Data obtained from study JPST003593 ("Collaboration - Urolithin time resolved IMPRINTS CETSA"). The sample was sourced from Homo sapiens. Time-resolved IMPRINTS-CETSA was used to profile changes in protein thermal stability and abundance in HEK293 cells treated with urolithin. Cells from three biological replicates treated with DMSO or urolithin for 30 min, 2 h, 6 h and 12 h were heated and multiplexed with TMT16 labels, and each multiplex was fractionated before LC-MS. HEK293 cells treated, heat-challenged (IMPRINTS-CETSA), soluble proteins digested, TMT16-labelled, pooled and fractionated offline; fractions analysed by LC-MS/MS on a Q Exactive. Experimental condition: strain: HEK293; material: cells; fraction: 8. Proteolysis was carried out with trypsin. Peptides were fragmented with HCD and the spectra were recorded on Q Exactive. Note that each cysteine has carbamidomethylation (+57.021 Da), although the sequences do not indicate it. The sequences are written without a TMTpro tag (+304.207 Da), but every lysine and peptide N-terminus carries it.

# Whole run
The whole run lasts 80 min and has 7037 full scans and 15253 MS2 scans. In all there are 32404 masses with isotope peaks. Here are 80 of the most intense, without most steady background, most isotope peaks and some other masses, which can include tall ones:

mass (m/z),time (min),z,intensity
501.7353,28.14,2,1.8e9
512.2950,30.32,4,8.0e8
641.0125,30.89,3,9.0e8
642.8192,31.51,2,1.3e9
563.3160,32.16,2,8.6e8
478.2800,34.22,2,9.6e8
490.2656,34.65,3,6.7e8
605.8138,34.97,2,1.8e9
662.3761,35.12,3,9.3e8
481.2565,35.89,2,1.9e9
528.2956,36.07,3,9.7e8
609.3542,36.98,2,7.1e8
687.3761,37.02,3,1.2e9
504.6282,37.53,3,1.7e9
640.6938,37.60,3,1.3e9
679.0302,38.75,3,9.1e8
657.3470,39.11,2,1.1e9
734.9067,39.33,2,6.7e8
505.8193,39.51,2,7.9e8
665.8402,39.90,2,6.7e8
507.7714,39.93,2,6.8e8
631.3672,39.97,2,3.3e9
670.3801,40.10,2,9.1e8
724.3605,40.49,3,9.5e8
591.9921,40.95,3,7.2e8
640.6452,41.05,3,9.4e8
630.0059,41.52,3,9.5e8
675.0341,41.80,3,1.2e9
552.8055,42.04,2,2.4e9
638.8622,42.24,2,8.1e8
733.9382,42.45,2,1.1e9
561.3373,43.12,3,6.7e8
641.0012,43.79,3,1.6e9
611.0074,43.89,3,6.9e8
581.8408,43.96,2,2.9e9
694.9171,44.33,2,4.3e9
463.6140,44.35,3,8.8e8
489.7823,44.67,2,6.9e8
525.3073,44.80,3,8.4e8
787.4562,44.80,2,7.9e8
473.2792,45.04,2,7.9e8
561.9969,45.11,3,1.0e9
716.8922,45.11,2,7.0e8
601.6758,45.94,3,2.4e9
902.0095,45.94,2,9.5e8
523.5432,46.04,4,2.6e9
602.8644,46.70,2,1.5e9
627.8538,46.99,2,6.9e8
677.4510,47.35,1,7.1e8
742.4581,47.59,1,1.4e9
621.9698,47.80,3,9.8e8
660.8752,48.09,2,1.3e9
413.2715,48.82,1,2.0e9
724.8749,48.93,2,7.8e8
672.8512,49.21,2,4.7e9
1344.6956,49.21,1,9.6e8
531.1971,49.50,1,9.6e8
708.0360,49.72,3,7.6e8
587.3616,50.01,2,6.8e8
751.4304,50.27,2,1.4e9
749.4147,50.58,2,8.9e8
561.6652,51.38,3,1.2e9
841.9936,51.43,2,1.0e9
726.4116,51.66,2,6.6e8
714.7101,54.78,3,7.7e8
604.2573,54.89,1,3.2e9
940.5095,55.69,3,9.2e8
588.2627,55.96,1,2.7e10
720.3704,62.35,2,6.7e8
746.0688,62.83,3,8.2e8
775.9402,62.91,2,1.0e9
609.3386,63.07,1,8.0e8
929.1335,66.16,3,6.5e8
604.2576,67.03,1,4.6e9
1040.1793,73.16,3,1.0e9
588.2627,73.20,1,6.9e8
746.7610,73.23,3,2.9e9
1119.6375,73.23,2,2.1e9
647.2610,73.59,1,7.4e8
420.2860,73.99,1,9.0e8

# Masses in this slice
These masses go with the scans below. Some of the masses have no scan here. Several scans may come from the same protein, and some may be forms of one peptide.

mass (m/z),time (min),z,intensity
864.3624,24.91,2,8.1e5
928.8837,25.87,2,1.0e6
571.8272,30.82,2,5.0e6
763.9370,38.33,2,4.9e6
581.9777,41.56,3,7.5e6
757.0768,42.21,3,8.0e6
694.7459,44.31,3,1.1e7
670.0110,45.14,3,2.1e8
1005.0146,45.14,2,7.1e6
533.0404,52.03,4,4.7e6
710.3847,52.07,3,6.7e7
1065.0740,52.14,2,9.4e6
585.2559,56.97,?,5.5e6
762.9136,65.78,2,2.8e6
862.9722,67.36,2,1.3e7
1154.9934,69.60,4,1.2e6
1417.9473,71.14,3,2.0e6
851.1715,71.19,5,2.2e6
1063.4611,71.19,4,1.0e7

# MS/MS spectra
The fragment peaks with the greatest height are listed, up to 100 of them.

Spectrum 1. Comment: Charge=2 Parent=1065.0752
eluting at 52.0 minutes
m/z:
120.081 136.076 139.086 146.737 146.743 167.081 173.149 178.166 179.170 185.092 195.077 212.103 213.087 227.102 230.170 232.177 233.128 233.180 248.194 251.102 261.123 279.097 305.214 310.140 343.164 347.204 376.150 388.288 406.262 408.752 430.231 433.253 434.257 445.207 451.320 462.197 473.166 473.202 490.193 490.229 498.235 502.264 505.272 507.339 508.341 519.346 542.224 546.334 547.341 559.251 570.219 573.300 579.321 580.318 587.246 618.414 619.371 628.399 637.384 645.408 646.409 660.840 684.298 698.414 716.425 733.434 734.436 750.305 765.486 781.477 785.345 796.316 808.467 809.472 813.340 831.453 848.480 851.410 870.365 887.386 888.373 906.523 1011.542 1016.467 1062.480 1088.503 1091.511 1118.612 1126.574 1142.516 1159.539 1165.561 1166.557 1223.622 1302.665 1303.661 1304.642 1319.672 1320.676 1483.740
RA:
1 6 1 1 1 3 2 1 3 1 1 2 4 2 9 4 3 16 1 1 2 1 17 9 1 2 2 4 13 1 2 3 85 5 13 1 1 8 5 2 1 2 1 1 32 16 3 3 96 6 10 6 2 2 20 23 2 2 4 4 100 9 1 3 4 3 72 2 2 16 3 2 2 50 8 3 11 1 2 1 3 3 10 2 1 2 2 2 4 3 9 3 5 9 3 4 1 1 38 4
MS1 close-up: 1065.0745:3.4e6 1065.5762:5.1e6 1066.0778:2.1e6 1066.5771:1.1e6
Shortlist:
1. ELVYPPDYNPEGK: 0.99
Ions assigned:
y1 +K	451.320
y2 +G	508.341
y3 +E	637.384
y4 +P	734.436
y5 +N	848.480
y6 +Y	1011.542
y7 +D	1126.574
y8 +P	1223.622
y9 +P	1320.676
y9(2+)	660.840
y10 +Y	1483.740
b1 +E	434.257
b2 +L	547.341
b3 +V	646.409
b4 +Y	809.472
b5 +P	906.523
b7 +PD	1118.612
y3-H2O	619.371
y4-H2O	716.425
y5-NH3	831.453
y9-H2O	1302.665
b3-H2O	628.399
a1	406.262
a2	519.346
a3	618.414
a4	781.477
int(PD-CO)	185.092
int(NP)	212.103
int(PD)	213.087
int(PE)	227.102
int(YP-CO)	233.128
int(DY-CO)	251.102
int(YP)	261.123
int(DY)	279.097
int(PPD)	310.140
int(PDY)	376.150
int(YPPD)	473.202
int(PDYN)	490.193
int(PPDYN)	587.246
int(PPDYNP)	684.298
immonium Y	136.076
whole tag	305.214
y9-H2O iso1	1303.661

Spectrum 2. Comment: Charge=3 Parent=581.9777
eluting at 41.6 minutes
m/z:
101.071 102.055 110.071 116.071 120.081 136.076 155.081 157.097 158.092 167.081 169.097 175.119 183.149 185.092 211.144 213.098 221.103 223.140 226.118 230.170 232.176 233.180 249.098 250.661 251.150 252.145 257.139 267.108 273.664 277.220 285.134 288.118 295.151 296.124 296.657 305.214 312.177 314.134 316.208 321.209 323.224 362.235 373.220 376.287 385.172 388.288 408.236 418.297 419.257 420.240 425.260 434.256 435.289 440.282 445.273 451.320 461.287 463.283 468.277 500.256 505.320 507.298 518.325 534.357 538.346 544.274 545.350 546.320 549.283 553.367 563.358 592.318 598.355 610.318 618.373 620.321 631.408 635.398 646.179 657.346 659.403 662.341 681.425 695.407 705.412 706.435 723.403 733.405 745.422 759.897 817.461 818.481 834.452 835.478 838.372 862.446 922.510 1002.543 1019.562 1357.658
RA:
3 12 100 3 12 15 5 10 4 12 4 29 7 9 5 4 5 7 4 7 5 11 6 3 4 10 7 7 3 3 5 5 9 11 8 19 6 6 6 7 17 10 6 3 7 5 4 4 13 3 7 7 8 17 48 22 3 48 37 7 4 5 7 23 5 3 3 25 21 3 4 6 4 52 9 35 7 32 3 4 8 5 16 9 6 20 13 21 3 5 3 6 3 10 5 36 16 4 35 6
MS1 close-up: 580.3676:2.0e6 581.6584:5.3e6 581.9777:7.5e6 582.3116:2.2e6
Shortlist:
1. EDAIEHFM(ox)K: 0.99
Ions assigned:
y1 +K	451.320
y2 +M(ox)	598.355
y3 +F	745.422
b1 +E	434.256
b2 +D	549.283
b3 +A	620.321
b4 +I	733.405
b5 +E	862.446
b6(2+) +H	500.256
y2-CH4SO	534.357
y3-CH4SO	681.425
y4-CH4SO	818.481
a4	705.412
a5	834.452
immonium E	102.055
immonium H	110.071
immonium F	120.081
whole tag	305.214

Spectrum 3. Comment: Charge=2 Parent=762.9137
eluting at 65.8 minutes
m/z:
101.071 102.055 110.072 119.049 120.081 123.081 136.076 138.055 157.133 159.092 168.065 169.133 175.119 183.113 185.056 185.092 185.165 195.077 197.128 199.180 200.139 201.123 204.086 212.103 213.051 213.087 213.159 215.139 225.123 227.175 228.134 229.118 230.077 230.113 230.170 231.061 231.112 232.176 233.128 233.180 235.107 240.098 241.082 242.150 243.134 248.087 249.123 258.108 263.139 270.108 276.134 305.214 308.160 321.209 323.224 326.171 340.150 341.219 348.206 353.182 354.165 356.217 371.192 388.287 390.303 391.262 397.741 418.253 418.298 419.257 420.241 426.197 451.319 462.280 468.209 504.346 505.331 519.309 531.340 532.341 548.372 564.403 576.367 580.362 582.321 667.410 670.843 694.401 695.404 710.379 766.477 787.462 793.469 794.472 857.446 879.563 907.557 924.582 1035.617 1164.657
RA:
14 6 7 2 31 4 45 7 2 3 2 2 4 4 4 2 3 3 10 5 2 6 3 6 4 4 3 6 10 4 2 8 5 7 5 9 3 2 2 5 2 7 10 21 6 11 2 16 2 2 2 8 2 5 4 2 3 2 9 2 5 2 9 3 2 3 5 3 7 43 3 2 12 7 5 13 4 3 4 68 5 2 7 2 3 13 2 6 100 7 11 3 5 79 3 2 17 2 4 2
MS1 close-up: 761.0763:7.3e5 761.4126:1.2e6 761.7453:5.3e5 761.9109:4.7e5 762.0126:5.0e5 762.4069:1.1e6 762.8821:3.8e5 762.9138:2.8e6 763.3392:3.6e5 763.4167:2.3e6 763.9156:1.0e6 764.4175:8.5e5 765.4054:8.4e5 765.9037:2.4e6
Shortlist:
1. NIYVLQELDN: 0.99
Ions assigned:
y2 +DN	248.087
b1 +N	419.257
b2 +I	532.341
b3 +Y	695.404
b4 +V	794.472
b5 +L	907.557
b6 +Q	1035.617
b7 +E	1164.657
y2-H2O	230.077
y2-NH3	231.061
a1	391.262
a2	504.346
a3	667.410
a4	766.477
a5	879.563
int(VL-CO)	185.165
int(LD-CO)	201.123
int(VL)	213.159
int(EL-CO)	215.139
int(EL-H2O)	225.123
int(LD)	229.118
int(QE-CO)	230.113
int(QE-H2O)	240.098
int(LQ)	242.150
int(EL)	243.134
int(QE)	258.108
int(YV)	263.139
int(VLQ)	341.219
int(LQE-H2O)	353.182
int(LQE)	371.192
immonium Q	101.071
immonium E	102.055
immonium Y	136.076
whole tag	305.214

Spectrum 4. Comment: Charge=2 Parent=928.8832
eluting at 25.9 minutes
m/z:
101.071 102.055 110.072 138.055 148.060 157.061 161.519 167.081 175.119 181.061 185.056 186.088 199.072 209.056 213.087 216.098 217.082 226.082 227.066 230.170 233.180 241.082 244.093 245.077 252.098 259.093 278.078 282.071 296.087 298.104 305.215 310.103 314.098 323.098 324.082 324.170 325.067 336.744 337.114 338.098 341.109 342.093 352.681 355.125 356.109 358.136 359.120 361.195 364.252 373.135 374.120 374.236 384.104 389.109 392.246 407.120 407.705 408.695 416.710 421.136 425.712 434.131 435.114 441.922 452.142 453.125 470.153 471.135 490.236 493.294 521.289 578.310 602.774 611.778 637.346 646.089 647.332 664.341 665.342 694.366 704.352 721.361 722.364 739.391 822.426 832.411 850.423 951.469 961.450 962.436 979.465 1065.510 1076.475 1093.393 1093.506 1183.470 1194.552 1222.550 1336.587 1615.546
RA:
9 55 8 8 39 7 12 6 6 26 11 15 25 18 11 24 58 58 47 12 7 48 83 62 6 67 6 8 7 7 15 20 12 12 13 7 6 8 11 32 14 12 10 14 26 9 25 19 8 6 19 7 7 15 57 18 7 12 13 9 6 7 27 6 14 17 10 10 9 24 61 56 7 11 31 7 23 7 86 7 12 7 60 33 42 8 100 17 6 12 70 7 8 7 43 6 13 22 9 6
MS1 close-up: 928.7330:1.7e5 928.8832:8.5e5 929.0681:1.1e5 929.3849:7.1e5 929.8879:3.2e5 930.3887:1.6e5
Shortlist:
1. SEGSGQENENEDEE: 0.99
Ions assigned:
y1 +E	148.060
b1 +S	392.246
b2 +E	521.289
b3 +G	578.310
b4 +S	665.342
b5 +G	722.364
b6 +Q	850.423
b7 +E	979.465
b8 +N	1093.506
b9 +E	1222.550
b10 +N	1336.587
y2-H2O	259.093
y3-H2O	374.120
b4-H2O	647.332
b5-H2O	704.352
b6-H2O	832.411
b7-H2O	961.450
b7-NH3	962.436
b8-NH3	1076.475
a1	364.252
a2	493.294
a4	637.346
a5	694.366
a6	822.426
a7	951.469
a8	1065.510
a9	1194.552
int(NED-H2O)	341.109
int(ENE-H2O)	355.125
int(NEN)	358.136
int(NED)	359.120
int(ENE)	373.135
immonium Q	101.071
immonium E	102.055
whole tag	305.215

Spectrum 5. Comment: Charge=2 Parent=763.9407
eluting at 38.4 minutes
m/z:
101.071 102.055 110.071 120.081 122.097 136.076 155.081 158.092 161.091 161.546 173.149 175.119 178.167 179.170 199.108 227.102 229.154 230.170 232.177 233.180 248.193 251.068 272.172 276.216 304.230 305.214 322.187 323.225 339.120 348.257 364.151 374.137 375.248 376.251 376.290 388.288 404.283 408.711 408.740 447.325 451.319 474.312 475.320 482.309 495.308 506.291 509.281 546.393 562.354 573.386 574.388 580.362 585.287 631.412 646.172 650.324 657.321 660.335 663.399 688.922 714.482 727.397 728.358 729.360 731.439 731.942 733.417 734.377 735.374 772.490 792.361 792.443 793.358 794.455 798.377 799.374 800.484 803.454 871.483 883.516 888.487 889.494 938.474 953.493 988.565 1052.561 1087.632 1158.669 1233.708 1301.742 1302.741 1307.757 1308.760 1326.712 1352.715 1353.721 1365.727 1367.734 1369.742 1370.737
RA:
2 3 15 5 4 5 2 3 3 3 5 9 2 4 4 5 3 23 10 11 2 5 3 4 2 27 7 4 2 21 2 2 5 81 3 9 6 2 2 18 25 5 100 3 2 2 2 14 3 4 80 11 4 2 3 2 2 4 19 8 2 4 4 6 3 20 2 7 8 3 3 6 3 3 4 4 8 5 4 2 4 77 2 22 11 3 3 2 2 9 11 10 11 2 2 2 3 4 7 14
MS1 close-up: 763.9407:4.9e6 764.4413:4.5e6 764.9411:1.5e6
Shortlist:
1. AVVPEM(ox)EK: 0.99
Ions assigned:
y1 +K	451.319
y2 +E	580.362
y3 +M(ox)	727.397
y5 +PE	953.493
y6 +V	1052.561
b1 +A	376.251
b2 +V	475.320
b3 +V	574.388
b5 +PE	800.484
y2-H2O	562.354
y3-CH4SO	663.399
y4-CH4SO	792.443
y5-CH4SO	889.494
y6-CH4SO	988.565
y7-CH4SO	1087.632
b6-CH4SO	883.516
a1	348.257
a2	447.325
a3	546.393
a5	772.490
precursor-CH4SO(2+)	731.942
int(PE-CO)	199.108
int(PE)	227.102
int(PEM(ox))	374.137
immonium E	102.055
whole tag	305.214

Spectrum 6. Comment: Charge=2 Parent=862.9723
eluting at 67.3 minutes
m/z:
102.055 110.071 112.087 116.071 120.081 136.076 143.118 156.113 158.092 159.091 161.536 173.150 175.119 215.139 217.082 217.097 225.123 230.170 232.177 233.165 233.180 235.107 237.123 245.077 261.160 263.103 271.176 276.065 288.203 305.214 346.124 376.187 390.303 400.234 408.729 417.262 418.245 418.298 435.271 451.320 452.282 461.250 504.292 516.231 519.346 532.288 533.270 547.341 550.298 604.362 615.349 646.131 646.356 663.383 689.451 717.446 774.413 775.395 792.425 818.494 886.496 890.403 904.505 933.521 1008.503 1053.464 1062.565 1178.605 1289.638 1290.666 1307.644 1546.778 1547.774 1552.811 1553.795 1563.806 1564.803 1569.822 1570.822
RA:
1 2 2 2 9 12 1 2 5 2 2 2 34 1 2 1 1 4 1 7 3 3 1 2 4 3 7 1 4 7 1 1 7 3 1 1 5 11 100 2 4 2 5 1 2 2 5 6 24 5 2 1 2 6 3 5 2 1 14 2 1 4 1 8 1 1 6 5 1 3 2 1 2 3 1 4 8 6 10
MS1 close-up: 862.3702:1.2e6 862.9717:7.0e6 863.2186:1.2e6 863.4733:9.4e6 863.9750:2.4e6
Shortlist: no confident match

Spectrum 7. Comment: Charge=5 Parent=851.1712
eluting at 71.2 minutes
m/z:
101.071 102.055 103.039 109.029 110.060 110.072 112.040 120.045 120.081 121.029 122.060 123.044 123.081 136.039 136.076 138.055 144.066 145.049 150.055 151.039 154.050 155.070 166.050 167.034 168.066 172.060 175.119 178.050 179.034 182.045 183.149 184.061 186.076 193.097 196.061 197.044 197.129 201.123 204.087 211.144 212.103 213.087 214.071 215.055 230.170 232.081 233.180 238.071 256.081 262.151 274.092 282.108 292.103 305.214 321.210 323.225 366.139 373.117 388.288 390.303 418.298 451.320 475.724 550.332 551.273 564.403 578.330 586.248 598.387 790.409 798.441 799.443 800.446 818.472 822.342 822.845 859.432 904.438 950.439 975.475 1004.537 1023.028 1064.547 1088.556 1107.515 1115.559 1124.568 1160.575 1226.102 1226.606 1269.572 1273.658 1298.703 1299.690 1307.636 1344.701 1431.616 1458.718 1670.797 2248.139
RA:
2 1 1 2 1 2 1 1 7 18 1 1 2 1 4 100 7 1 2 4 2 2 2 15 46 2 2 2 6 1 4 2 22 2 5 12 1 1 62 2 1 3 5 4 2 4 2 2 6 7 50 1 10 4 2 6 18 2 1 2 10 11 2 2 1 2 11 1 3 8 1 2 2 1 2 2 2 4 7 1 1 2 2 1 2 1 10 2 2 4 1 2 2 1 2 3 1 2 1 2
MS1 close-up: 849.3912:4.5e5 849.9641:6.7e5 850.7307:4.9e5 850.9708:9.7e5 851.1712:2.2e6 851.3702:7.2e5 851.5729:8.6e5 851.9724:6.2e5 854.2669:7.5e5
Shortlist:
1. LCPDCPLLAPLN(HexNAc4Hex5NeuAc2)DSR as its M+2 isotope: 0.90
Ions assigned:
y1 +R	175.119
y2 +S	262.151
b1 +L	418.298
b2 +C	578.330
b4 +PD	790.409
b5 +C	950.439
b7 +PL	1160.575
b8 +L	1273.658
b9 +A	1344.701
a1	390.303
a2	550.332
oxonium HexNAc fragment	138.055
oxonium HexNAc fragment	144.066
oxonium HexNAc-2H2O	168.066
oxonium HexNAc-H2O	186.076
oxonium HexNAc	204.087
oxonium NeuAc-H2O	274.092
oxonium NeuAc	292.103
oxonium HexHexNAc	366.139
Y0(2+)	1023.028
Y1(2+)	1124.568
Y2(2+)	1226.102
Y1	2248.139
int(PL-CO)	183.149
int(PL)	211.144
int(PD)	213.087
int(CPD)	373.117
whole tag	305.214
Y2(2+) iso1	1226.606

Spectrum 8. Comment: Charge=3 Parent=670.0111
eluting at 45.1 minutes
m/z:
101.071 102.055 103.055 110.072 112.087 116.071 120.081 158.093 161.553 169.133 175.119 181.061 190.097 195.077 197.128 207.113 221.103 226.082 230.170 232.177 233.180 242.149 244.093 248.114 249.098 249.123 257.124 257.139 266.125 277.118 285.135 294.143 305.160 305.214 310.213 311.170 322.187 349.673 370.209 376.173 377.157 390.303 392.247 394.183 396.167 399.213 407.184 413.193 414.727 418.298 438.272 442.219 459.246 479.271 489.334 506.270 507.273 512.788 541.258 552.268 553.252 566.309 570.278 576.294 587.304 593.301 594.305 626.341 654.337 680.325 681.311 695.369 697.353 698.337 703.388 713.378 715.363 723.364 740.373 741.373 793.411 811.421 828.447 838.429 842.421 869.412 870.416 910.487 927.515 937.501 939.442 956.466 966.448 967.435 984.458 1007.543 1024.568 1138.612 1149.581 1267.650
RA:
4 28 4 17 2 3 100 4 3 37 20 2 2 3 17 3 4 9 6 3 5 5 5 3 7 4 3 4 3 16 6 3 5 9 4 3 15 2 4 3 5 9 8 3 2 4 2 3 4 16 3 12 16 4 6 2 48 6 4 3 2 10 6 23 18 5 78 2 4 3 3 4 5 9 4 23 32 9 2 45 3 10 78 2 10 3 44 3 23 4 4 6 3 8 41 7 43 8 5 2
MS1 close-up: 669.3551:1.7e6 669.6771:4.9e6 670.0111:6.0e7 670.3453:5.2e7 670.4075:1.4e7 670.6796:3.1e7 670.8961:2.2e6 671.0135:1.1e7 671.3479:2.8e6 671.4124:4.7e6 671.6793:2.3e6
Shortlist:
1. SDSFENPVLQQHFR: 0.99
Ions assigned:
y1 +R	175.119
y2 +F	322.187
y3 +H	459.246
y4 +Q	587.304
y5 +Q	715.363
y6 +L	828.447
y6(2+)	414.727
y7 +V	927.515
y8 +P	1024.568
y8(2+)	512.788
y9 +N	1138.612
y10 +E	1267.650
b1 +S	392.247
b2 +D	507.273
b3 +S	594.305
b4 +F	741.373
b5 +E	870.416
b6 +N	984.458
y1-NH3	158.093
y2-NH3	305.160
y3-NH3	442.219
y4-NH3	570.278
y5-NH3	698.337
y5-NH3(2+)	349.673
y6-NH3	811.421
y7-NH3	910.487
y8-NH3	1007.543
b3-H2O	576.294
b4-H2O	723.364
b6-H2O	966.448
b6-NH3	967.435
a3	566.309
a4	713.378
a5	842.421
a6	956.466
int(PV-CO)	169.133
int(PV)	197.128
int(EN-H2O)	226.082
int(LQ)	242.149
int(EN)	244.093
int(FE-CO)	249.123
int(QQ)	257.124
int(HF-CO)	257.139
int(QH)	266.125
int(FE)	277.118
int(HF)	285.135
int(PVL)	310.213
int(NPV)	311.170
int(LQQ)	370.209
int(QQH)	394.183
int(QHF)	413.193
int(PVLQ)	438.272
int(PVLQQH)	703.388
immonium Q	101.071
immonium E	102.055
immonium H	110.072
immonium R-NH3	112.087
immonium F	120.081
whole tag	305.214

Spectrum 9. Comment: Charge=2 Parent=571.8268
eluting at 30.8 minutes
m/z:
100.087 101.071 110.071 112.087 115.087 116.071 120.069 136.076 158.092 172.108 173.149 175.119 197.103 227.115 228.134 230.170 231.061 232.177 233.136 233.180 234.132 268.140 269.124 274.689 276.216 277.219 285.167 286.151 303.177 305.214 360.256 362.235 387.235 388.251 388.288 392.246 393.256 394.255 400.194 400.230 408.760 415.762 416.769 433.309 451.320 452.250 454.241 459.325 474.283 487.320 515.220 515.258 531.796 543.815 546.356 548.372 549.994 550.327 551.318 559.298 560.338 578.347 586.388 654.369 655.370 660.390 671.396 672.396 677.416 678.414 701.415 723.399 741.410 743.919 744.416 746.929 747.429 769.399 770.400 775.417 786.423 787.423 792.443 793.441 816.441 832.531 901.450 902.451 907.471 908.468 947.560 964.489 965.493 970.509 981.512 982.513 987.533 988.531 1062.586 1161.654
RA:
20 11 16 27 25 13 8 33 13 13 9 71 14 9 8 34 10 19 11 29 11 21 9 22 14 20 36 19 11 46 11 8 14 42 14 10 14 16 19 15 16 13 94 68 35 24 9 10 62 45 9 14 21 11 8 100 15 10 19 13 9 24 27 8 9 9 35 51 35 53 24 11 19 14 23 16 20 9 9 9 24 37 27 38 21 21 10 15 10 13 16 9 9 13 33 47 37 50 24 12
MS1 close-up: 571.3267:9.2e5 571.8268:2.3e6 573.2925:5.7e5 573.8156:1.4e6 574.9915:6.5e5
Shortlist:
1. SVSYVQR: 0.90
Ions assigned:
y1 +R	175.119
y2 +Q	303.177
b1 +S	392.246
b3 +VS	578.347
b4 +Y	741.410
y1-NH3	158.092
y2-H2O	285.167
y2-NH3	286.151
b3-H2O	560.338
b4-H2O	723.399
immonium Q	101.071
immonium R-NH3	112.087
immonium Y	136.076
whole tag	305.214

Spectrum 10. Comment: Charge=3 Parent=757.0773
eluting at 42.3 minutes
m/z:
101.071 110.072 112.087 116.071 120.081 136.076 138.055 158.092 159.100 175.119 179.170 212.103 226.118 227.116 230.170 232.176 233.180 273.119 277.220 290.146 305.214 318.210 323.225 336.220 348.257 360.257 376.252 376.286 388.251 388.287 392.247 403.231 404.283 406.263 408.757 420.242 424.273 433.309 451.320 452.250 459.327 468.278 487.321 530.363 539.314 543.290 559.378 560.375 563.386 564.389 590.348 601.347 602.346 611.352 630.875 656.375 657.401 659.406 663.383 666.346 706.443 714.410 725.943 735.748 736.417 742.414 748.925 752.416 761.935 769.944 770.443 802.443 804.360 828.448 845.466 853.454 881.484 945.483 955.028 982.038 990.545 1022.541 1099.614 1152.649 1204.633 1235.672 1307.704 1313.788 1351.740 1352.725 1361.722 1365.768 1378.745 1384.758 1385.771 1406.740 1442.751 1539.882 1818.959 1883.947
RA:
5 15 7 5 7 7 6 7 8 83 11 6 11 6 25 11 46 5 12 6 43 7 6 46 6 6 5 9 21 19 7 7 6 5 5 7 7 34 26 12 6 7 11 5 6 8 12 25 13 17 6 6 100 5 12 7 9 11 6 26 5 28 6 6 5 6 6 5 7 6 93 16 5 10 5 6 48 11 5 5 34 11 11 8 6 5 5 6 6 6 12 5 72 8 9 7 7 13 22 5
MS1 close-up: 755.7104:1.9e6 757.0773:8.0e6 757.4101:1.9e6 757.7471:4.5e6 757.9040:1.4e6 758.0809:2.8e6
Shortlist:
1. M(ox)VDPEKPQLGM(ox)IDR: 0.90
Ions assigned:
y1 +R	175.119
y2 +D	290.146
y3 +I	403.231
y8	945.483
y11(2+) +PEK	802.443
b1 +M(ox)	452.250
b3 +VD	666.346
b12(2+)	990.545
y1-NH3	158.092
y2-NH3	273.119
y5-CH4SO	543.290
y6-CH4SO	656.375
y8-CH4SO	881.484
y9-CH4SO	1313.788
y11-CH4SO	1539.882
y11-CH4SO(2+)	770.443
b2-CH4SO	487.321
b3-CH4SO	602.346
b5-CH4SO	828.448
b12-NH3(2+)	982.038
precursor-CH4SO(3+)	735.748
immonium Q	101.071
immonium R-NH3	112.087
whole tag	305.214

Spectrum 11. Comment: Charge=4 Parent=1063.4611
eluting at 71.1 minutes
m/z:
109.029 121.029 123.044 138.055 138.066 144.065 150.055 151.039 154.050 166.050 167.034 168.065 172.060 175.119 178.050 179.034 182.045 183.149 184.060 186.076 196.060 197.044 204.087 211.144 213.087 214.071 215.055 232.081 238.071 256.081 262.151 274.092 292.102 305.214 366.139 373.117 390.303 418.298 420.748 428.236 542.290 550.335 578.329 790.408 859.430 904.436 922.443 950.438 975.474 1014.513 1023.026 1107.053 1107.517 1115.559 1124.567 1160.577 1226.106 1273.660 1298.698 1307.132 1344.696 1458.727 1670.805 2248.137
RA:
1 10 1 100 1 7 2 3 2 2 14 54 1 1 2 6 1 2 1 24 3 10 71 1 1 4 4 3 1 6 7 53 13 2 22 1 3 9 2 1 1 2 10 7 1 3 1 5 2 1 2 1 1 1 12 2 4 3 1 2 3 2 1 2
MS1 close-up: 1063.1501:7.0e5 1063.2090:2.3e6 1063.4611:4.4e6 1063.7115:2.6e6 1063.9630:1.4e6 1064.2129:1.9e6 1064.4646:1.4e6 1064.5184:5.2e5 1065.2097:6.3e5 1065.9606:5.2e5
Shortlist:
1. LCPDCPLLAPLN(HexNAc4Hex5NeuAc2)DSR as its M+1 isotope: 0.90
Ions assigned:
y1 +R	175.119
y2 +S	262.151
b1 +L	418.298
b2 +C	578.329
b4 +PD	790.408
b5 +C	950.438
b7 +PL	1160.577
b8 +L	1273.660
b9 +A	1344.696
a1	390.303
a2	550.335
a5	922.443
oxonium HexNAc fragment	138.055
oxonium HexNAc fragment	144.065
oxonium HexNAc-2H2O	168.065
oxonium HexNAc-H2O	186.076
oxonium HexNAc	204.087
oxonium NeuAc-H2O	274.092
oxonium NeuAc	292.102
oxonium HexHexNAc	366.139
Y0(2+)	1023.026
Y1(2+)	1124.567
Y2(2+)	1226.106
Y3(2+)	1307.132
Y1	2248.137
int(PL-CO)	183.149
int(PL)	211.144
int(PD)	213.087
int(CPD)	373.117
whole tag	305.214

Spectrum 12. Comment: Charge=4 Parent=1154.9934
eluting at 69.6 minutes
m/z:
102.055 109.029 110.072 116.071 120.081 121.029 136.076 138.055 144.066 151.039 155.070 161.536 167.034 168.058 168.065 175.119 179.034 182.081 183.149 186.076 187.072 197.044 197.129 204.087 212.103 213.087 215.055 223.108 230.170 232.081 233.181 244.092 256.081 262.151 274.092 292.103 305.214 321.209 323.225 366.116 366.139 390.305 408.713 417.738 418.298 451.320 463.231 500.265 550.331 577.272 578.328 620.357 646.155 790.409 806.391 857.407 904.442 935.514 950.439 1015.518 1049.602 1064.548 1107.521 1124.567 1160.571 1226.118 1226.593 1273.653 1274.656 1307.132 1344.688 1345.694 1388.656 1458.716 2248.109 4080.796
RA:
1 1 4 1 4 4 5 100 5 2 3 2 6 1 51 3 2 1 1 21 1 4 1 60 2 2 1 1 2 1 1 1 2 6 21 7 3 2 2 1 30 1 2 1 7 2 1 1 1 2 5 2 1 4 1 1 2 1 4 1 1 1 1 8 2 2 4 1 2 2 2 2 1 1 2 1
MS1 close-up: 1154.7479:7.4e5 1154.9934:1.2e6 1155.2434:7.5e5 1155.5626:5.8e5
Shortlist:
1. LCPDCPLLAPLN(HexNAc5Hex6NeuAc2)DSR as its M+2 isotope: 0.90
Ions assigned:
y1 +R	175.119
y2 +S	262.151
b1 +L	418.298
b2 +C	578.328
b4 +PD	790.409
b5 +C	950.439
b7 +PL	1160.571
b8 +L	1273.653
b9 +A	1344.688
a1	390.305
a2	550.331
oxonium HexNAc fragment	138.055
oxonium HexNAc fragment	144.066
oxonium HexNAc-2H2O	168.065
oxonium HexNAc-H2O	186.076
oxonium HexNAc	204.087
oxonium NeuAc-H2O	274.092
oxonium NeuAc	292.103
oxonium HexHexNAc	366.139
Y1(2+)	1124.567
Y3(2+)	1307.132
Y1	2248.109
int(PD)	213.087
whole tag	305.214
b8 iso1	1274.656
b9 iso1	1345.694

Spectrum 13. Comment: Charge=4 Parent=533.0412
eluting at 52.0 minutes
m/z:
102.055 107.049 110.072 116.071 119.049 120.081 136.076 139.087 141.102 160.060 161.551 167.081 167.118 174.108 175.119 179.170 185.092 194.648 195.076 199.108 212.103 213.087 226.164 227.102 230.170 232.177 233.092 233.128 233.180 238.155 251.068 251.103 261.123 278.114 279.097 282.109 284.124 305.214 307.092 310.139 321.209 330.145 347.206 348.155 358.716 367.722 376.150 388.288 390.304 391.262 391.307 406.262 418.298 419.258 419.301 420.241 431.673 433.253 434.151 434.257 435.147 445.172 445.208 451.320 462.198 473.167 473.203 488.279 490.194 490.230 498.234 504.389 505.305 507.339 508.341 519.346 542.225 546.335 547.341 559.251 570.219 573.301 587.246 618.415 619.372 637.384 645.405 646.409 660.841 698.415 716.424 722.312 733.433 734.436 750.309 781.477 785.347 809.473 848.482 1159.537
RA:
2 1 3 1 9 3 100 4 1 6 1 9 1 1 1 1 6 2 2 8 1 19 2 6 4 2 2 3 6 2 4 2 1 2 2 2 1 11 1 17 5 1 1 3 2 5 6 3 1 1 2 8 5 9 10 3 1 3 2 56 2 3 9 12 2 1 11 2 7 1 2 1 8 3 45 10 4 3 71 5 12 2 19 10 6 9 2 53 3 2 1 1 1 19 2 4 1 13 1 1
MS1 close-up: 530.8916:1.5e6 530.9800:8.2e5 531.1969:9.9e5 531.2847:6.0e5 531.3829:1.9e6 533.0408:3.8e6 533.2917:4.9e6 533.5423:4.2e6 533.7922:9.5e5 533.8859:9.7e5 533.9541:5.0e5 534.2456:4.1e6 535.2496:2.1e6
The same neutral mass as scan 1, in a different charge state and at about the same time. Shared peaks include scan 1's b3, b4, y1, y2, y3, y4, y5 and y9(2+).
Shortlist:
1. ELVYPPDYNPEGK: 0.99
Ions assigned:
y1 +K	451.320
y1(2+)	226.164
y2 +G	508.341
y3 +E	637.384
y4 +P	734.436
y4(2+)	367.722
y5 +N	848.482
y9(2+)	660.841
b1 +E	434.257
b2 +L	547.341
b3 +V	646.409
b4 +Y	809.473
y3-H2O	619.372
y4-H2O	716.424
y4-H2O(2+)	358.716
a1	406.262
a2	519.346
a3	618.415
a4	781.477
int(PD-CO)	185.092
int(PE-CO)	199.108
int(NP)	212.103
int(PD)	213.087
int(PE)	227.102
int(YP-CO)	233.128
int(DY-CO)	251.103
int(YP)	261.123
int(YN)	278.114
int(DY)	279.097
int(PEG)	284.124
int(PPD)	310.139
int(PDY)	376.150
int(YPPD)	473.203
int(PDYN)	490.194
int(PPDYN)	587.246
immonium E	102.055
immonium Y	136.076
whole tag	305.214

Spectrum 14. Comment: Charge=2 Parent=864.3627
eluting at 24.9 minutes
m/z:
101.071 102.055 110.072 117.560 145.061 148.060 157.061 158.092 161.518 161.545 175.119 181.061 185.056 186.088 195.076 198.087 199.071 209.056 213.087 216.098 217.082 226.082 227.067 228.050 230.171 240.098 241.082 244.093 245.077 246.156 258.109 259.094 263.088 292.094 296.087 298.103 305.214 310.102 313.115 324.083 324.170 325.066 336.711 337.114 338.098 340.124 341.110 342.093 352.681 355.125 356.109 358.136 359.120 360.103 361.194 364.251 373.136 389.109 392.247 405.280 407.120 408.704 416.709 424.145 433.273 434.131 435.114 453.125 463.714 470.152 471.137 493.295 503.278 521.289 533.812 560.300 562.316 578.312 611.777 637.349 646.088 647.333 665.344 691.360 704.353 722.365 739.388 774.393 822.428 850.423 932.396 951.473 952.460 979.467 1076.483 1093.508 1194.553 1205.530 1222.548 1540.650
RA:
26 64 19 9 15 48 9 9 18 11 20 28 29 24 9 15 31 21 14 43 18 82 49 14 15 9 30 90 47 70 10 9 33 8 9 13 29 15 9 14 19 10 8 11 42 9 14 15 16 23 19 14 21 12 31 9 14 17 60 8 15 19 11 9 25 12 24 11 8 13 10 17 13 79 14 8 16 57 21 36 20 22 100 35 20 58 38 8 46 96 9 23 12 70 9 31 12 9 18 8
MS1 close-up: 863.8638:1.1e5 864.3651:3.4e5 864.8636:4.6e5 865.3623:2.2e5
Compared with scan 4, this peptide measures about 129.04 Da lighter. The peaks in common include scan 4's b3, b4, b5, b6, b7, b8, b9 and y1.
Shortlist:
1. SEGSGQENENEDE: 0.98
Ions assigned:
y1 +E	148.060
y2 +D	263.088
b1 +S	392.247
b2 +E	521.289
b3 +G	578.312
b4 +S	665.344
b5 +G	722.365
b6 +Q	850.423
b7 +E	979.467
b8 +N	1093.508
b9 +E	1222.548
y2-H2O	245.077
b2-H2O	503.278
b3-H2O	560.300
b4-H2O	647.333
b5-H2O	704.353
b8-NH3	1076.483
b9-NH3	1205.530
a1	364.251
a2	493.295
a4	637.349
a6	822.428
a7	951.473
a9	1194.553
int(NEN-H2O)	340.124
int(NED-H2O)	341.110
int(ENE-H2O)	355.125
int(NEN)	358.136
int(NED)	359.120
int(ENE)	373.136
immonium Q	101.071
immonium E	102.055
whole tag	305.214

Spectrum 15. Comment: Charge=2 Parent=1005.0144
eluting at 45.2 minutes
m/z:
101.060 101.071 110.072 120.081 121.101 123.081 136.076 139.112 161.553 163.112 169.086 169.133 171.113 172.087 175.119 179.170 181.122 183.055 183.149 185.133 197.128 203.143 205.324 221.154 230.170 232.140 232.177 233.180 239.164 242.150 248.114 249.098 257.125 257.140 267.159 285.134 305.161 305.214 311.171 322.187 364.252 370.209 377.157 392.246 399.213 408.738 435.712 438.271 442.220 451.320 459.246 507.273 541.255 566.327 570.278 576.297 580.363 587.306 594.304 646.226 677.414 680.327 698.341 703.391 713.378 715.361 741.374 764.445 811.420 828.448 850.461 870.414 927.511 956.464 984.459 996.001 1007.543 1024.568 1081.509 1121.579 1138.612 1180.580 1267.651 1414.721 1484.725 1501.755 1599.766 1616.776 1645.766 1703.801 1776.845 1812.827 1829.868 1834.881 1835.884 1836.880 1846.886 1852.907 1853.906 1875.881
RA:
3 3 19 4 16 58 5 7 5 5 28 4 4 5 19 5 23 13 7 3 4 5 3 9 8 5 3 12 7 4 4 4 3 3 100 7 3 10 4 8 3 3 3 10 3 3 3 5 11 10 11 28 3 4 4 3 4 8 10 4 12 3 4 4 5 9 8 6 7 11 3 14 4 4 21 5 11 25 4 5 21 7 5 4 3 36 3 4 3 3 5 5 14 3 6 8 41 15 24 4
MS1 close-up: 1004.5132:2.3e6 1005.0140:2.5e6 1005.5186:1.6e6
Shortlist:
1. SDSFENPVLQQHFR as its M+1 isotope: 0.99
Ions assigned:
y1 +R	175.119
y2 +F	322.187
y3 +H	459.246
y4 +Q	587.306
y5 +Q	715.361
y6 +L	828.448
y7 +V	927.511
y8 +P	1024.568
y9 +N	1138.612
y10 +E	1267.651
y11 +F	1414.721
y12 +S	1501.755
y13 +D	1616.776
b1 +S	392.246
b2 +D	507.273
b3 +S	594.304
b4 +F	741.374
b5 +E	870.414
b6 +N	984.459
b7 +P	1081.509
b8 +V	1180.580
y2-NH3	305.161
y3-NH3	442.220
y4-NH3	570.278
y5-NH3	698.341
y6-NH3	811.420
y8-NH3	1007.543
y9-NH3	1121.579
y12-NH3	1484.725
y13-NH3	1599.766
b3-H2O	576.297
a1	364.252
a4	713.378
a6	956.464
precursor-NH3(2+)	996.001
int(NPV)	311.171
int(LQQ)	370.209
int(PVLQ)	438.271
int(QQHF)	541.255
int(PVLQQ)	566.327
int(PVLQQH)	703.391
immonium Q	101.071
immonium H	110.072
immonium F	120.081
whole tag	305.214

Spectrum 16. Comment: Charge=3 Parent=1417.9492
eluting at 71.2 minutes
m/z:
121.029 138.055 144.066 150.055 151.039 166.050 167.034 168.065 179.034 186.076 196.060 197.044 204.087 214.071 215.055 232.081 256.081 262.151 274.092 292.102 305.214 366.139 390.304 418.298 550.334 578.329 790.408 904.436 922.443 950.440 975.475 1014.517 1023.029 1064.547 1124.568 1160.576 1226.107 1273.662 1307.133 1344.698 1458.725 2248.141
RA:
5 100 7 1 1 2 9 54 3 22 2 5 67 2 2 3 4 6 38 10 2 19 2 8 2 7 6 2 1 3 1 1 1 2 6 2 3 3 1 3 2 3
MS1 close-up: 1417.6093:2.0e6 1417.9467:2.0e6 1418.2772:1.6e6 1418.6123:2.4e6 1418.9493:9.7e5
Shortlist:
1. LCPDCPLLAPLN(HexNAc4Hex5NeuAc2)DSR as its M+2 isotope: 0.90
Ions assigned:
y2 +SR	262.151
b1 +L	418.298
b2 +C	578.329
b4 +PD	790.408
b5 +C	950.440
b7 +PL	1160.576
b8 +L	1273.662
b9 +A	1344.698
a1	390.304
a2	550.334
a5	922.443
oxonium HexNAc fragment	138.055
oxonium HexNAc fragment	144.066
oxonium HexNAc-2H2O	168.065
oxonium HexNAc-H2O	186.076
oxonium HexNAc	204.087
oxonium NeuAc-H2O	274.092
oxonium NeuAc	292.102
oxonium HexHexNAc	366.139
Y0(2+)	1023.029
Y1(2+)	1124.568
Y2(2+)	1226.107
Y3(2+)	1307.133
Y1	2248.141
whole tag	305.214

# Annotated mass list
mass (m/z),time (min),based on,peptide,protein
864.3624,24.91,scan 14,SEGSGQENENEDE,DCAF6
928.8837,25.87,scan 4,SEGSGQENENEDEE,DCAF6
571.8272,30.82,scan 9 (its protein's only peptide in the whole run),SVSYVQR,ITFG2 (rests on one peptide)
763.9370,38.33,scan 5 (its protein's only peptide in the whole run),AVVPEM(ox)EK,DHRS4L2 (or a close relative) (rests on one peptide)
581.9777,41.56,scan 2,EDAIEHFM(ox)K,PARP1
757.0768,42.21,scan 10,M(ox)VDPEKPQLGM(ox)IDR,PARP1
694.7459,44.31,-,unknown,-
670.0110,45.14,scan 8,SDSFENPVLQQHFR,XRCC6
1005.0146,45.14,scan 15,SDSFENPVLQQHFR as its M+1 isotope,XRCC6
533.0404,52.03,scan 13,ELVYPPDYNPEGK,XRCC6
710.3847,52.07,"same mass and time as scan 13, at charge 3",ELVYPPDYNPEGK,XRCC6
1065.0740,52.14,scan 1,ELVYPPDYNPEGK,XRCC6
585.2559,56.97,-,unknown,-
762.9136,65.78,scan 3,NIYVLQELDN,XRCC6
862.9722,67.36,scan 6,unknown,-
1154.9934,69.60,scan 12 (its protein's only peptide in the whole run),LCPDCPLLAPLN(HexNAc5Hex6NeuAc2)DSR as its M+2 isotope,"AHSG of Bos taurus, a contaminant (rests on one peptide)"
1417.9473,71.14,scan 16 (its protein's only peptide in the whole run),LCPDCPLLAPLN(HexNAc4Hex5NeuAc2)DSR as its M+2 isotope,"AHSG of Bos taurus, a contaminant (rests on one peptide)"
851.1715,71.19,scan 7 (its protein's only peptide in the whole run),LCPDCPLLAPLN(HexNAc4Hex5NeuAc2)DSR as its M+2 isotope,"AHSG of Bos taurus, a contaminant (rests on one peptide)"
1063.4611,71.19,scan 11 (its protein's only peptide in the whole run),LCPDCPLLAPLN(HexNAc4Hex5NeuAc2)DSR as its M+1 isotope,"AHSG of Bos taurus, a contaminant (rests on one peptide)"

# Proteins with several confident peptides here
- Scans 1, 3, 8, 13 and 15: 3 peptides of X-ray repair cross-complementing protein 6 (XRCC6, P12956). These scans cover residues 101-110, 475-488 and 527-539 of its 609 residues.
- Scans 2 and 10: 2 peptides of Poly [ADP-ribose] polymerase 1 (PARP1, P09874). These scans cover residues 143-156 and 608-616 of its 1014 residues.
- Scans 4 and 14: 2 peptides of DDB1- and CUL4-associated factor 6 (DCAF6, Q58WW2). These scans cover residues 847-860 of its 860 residues.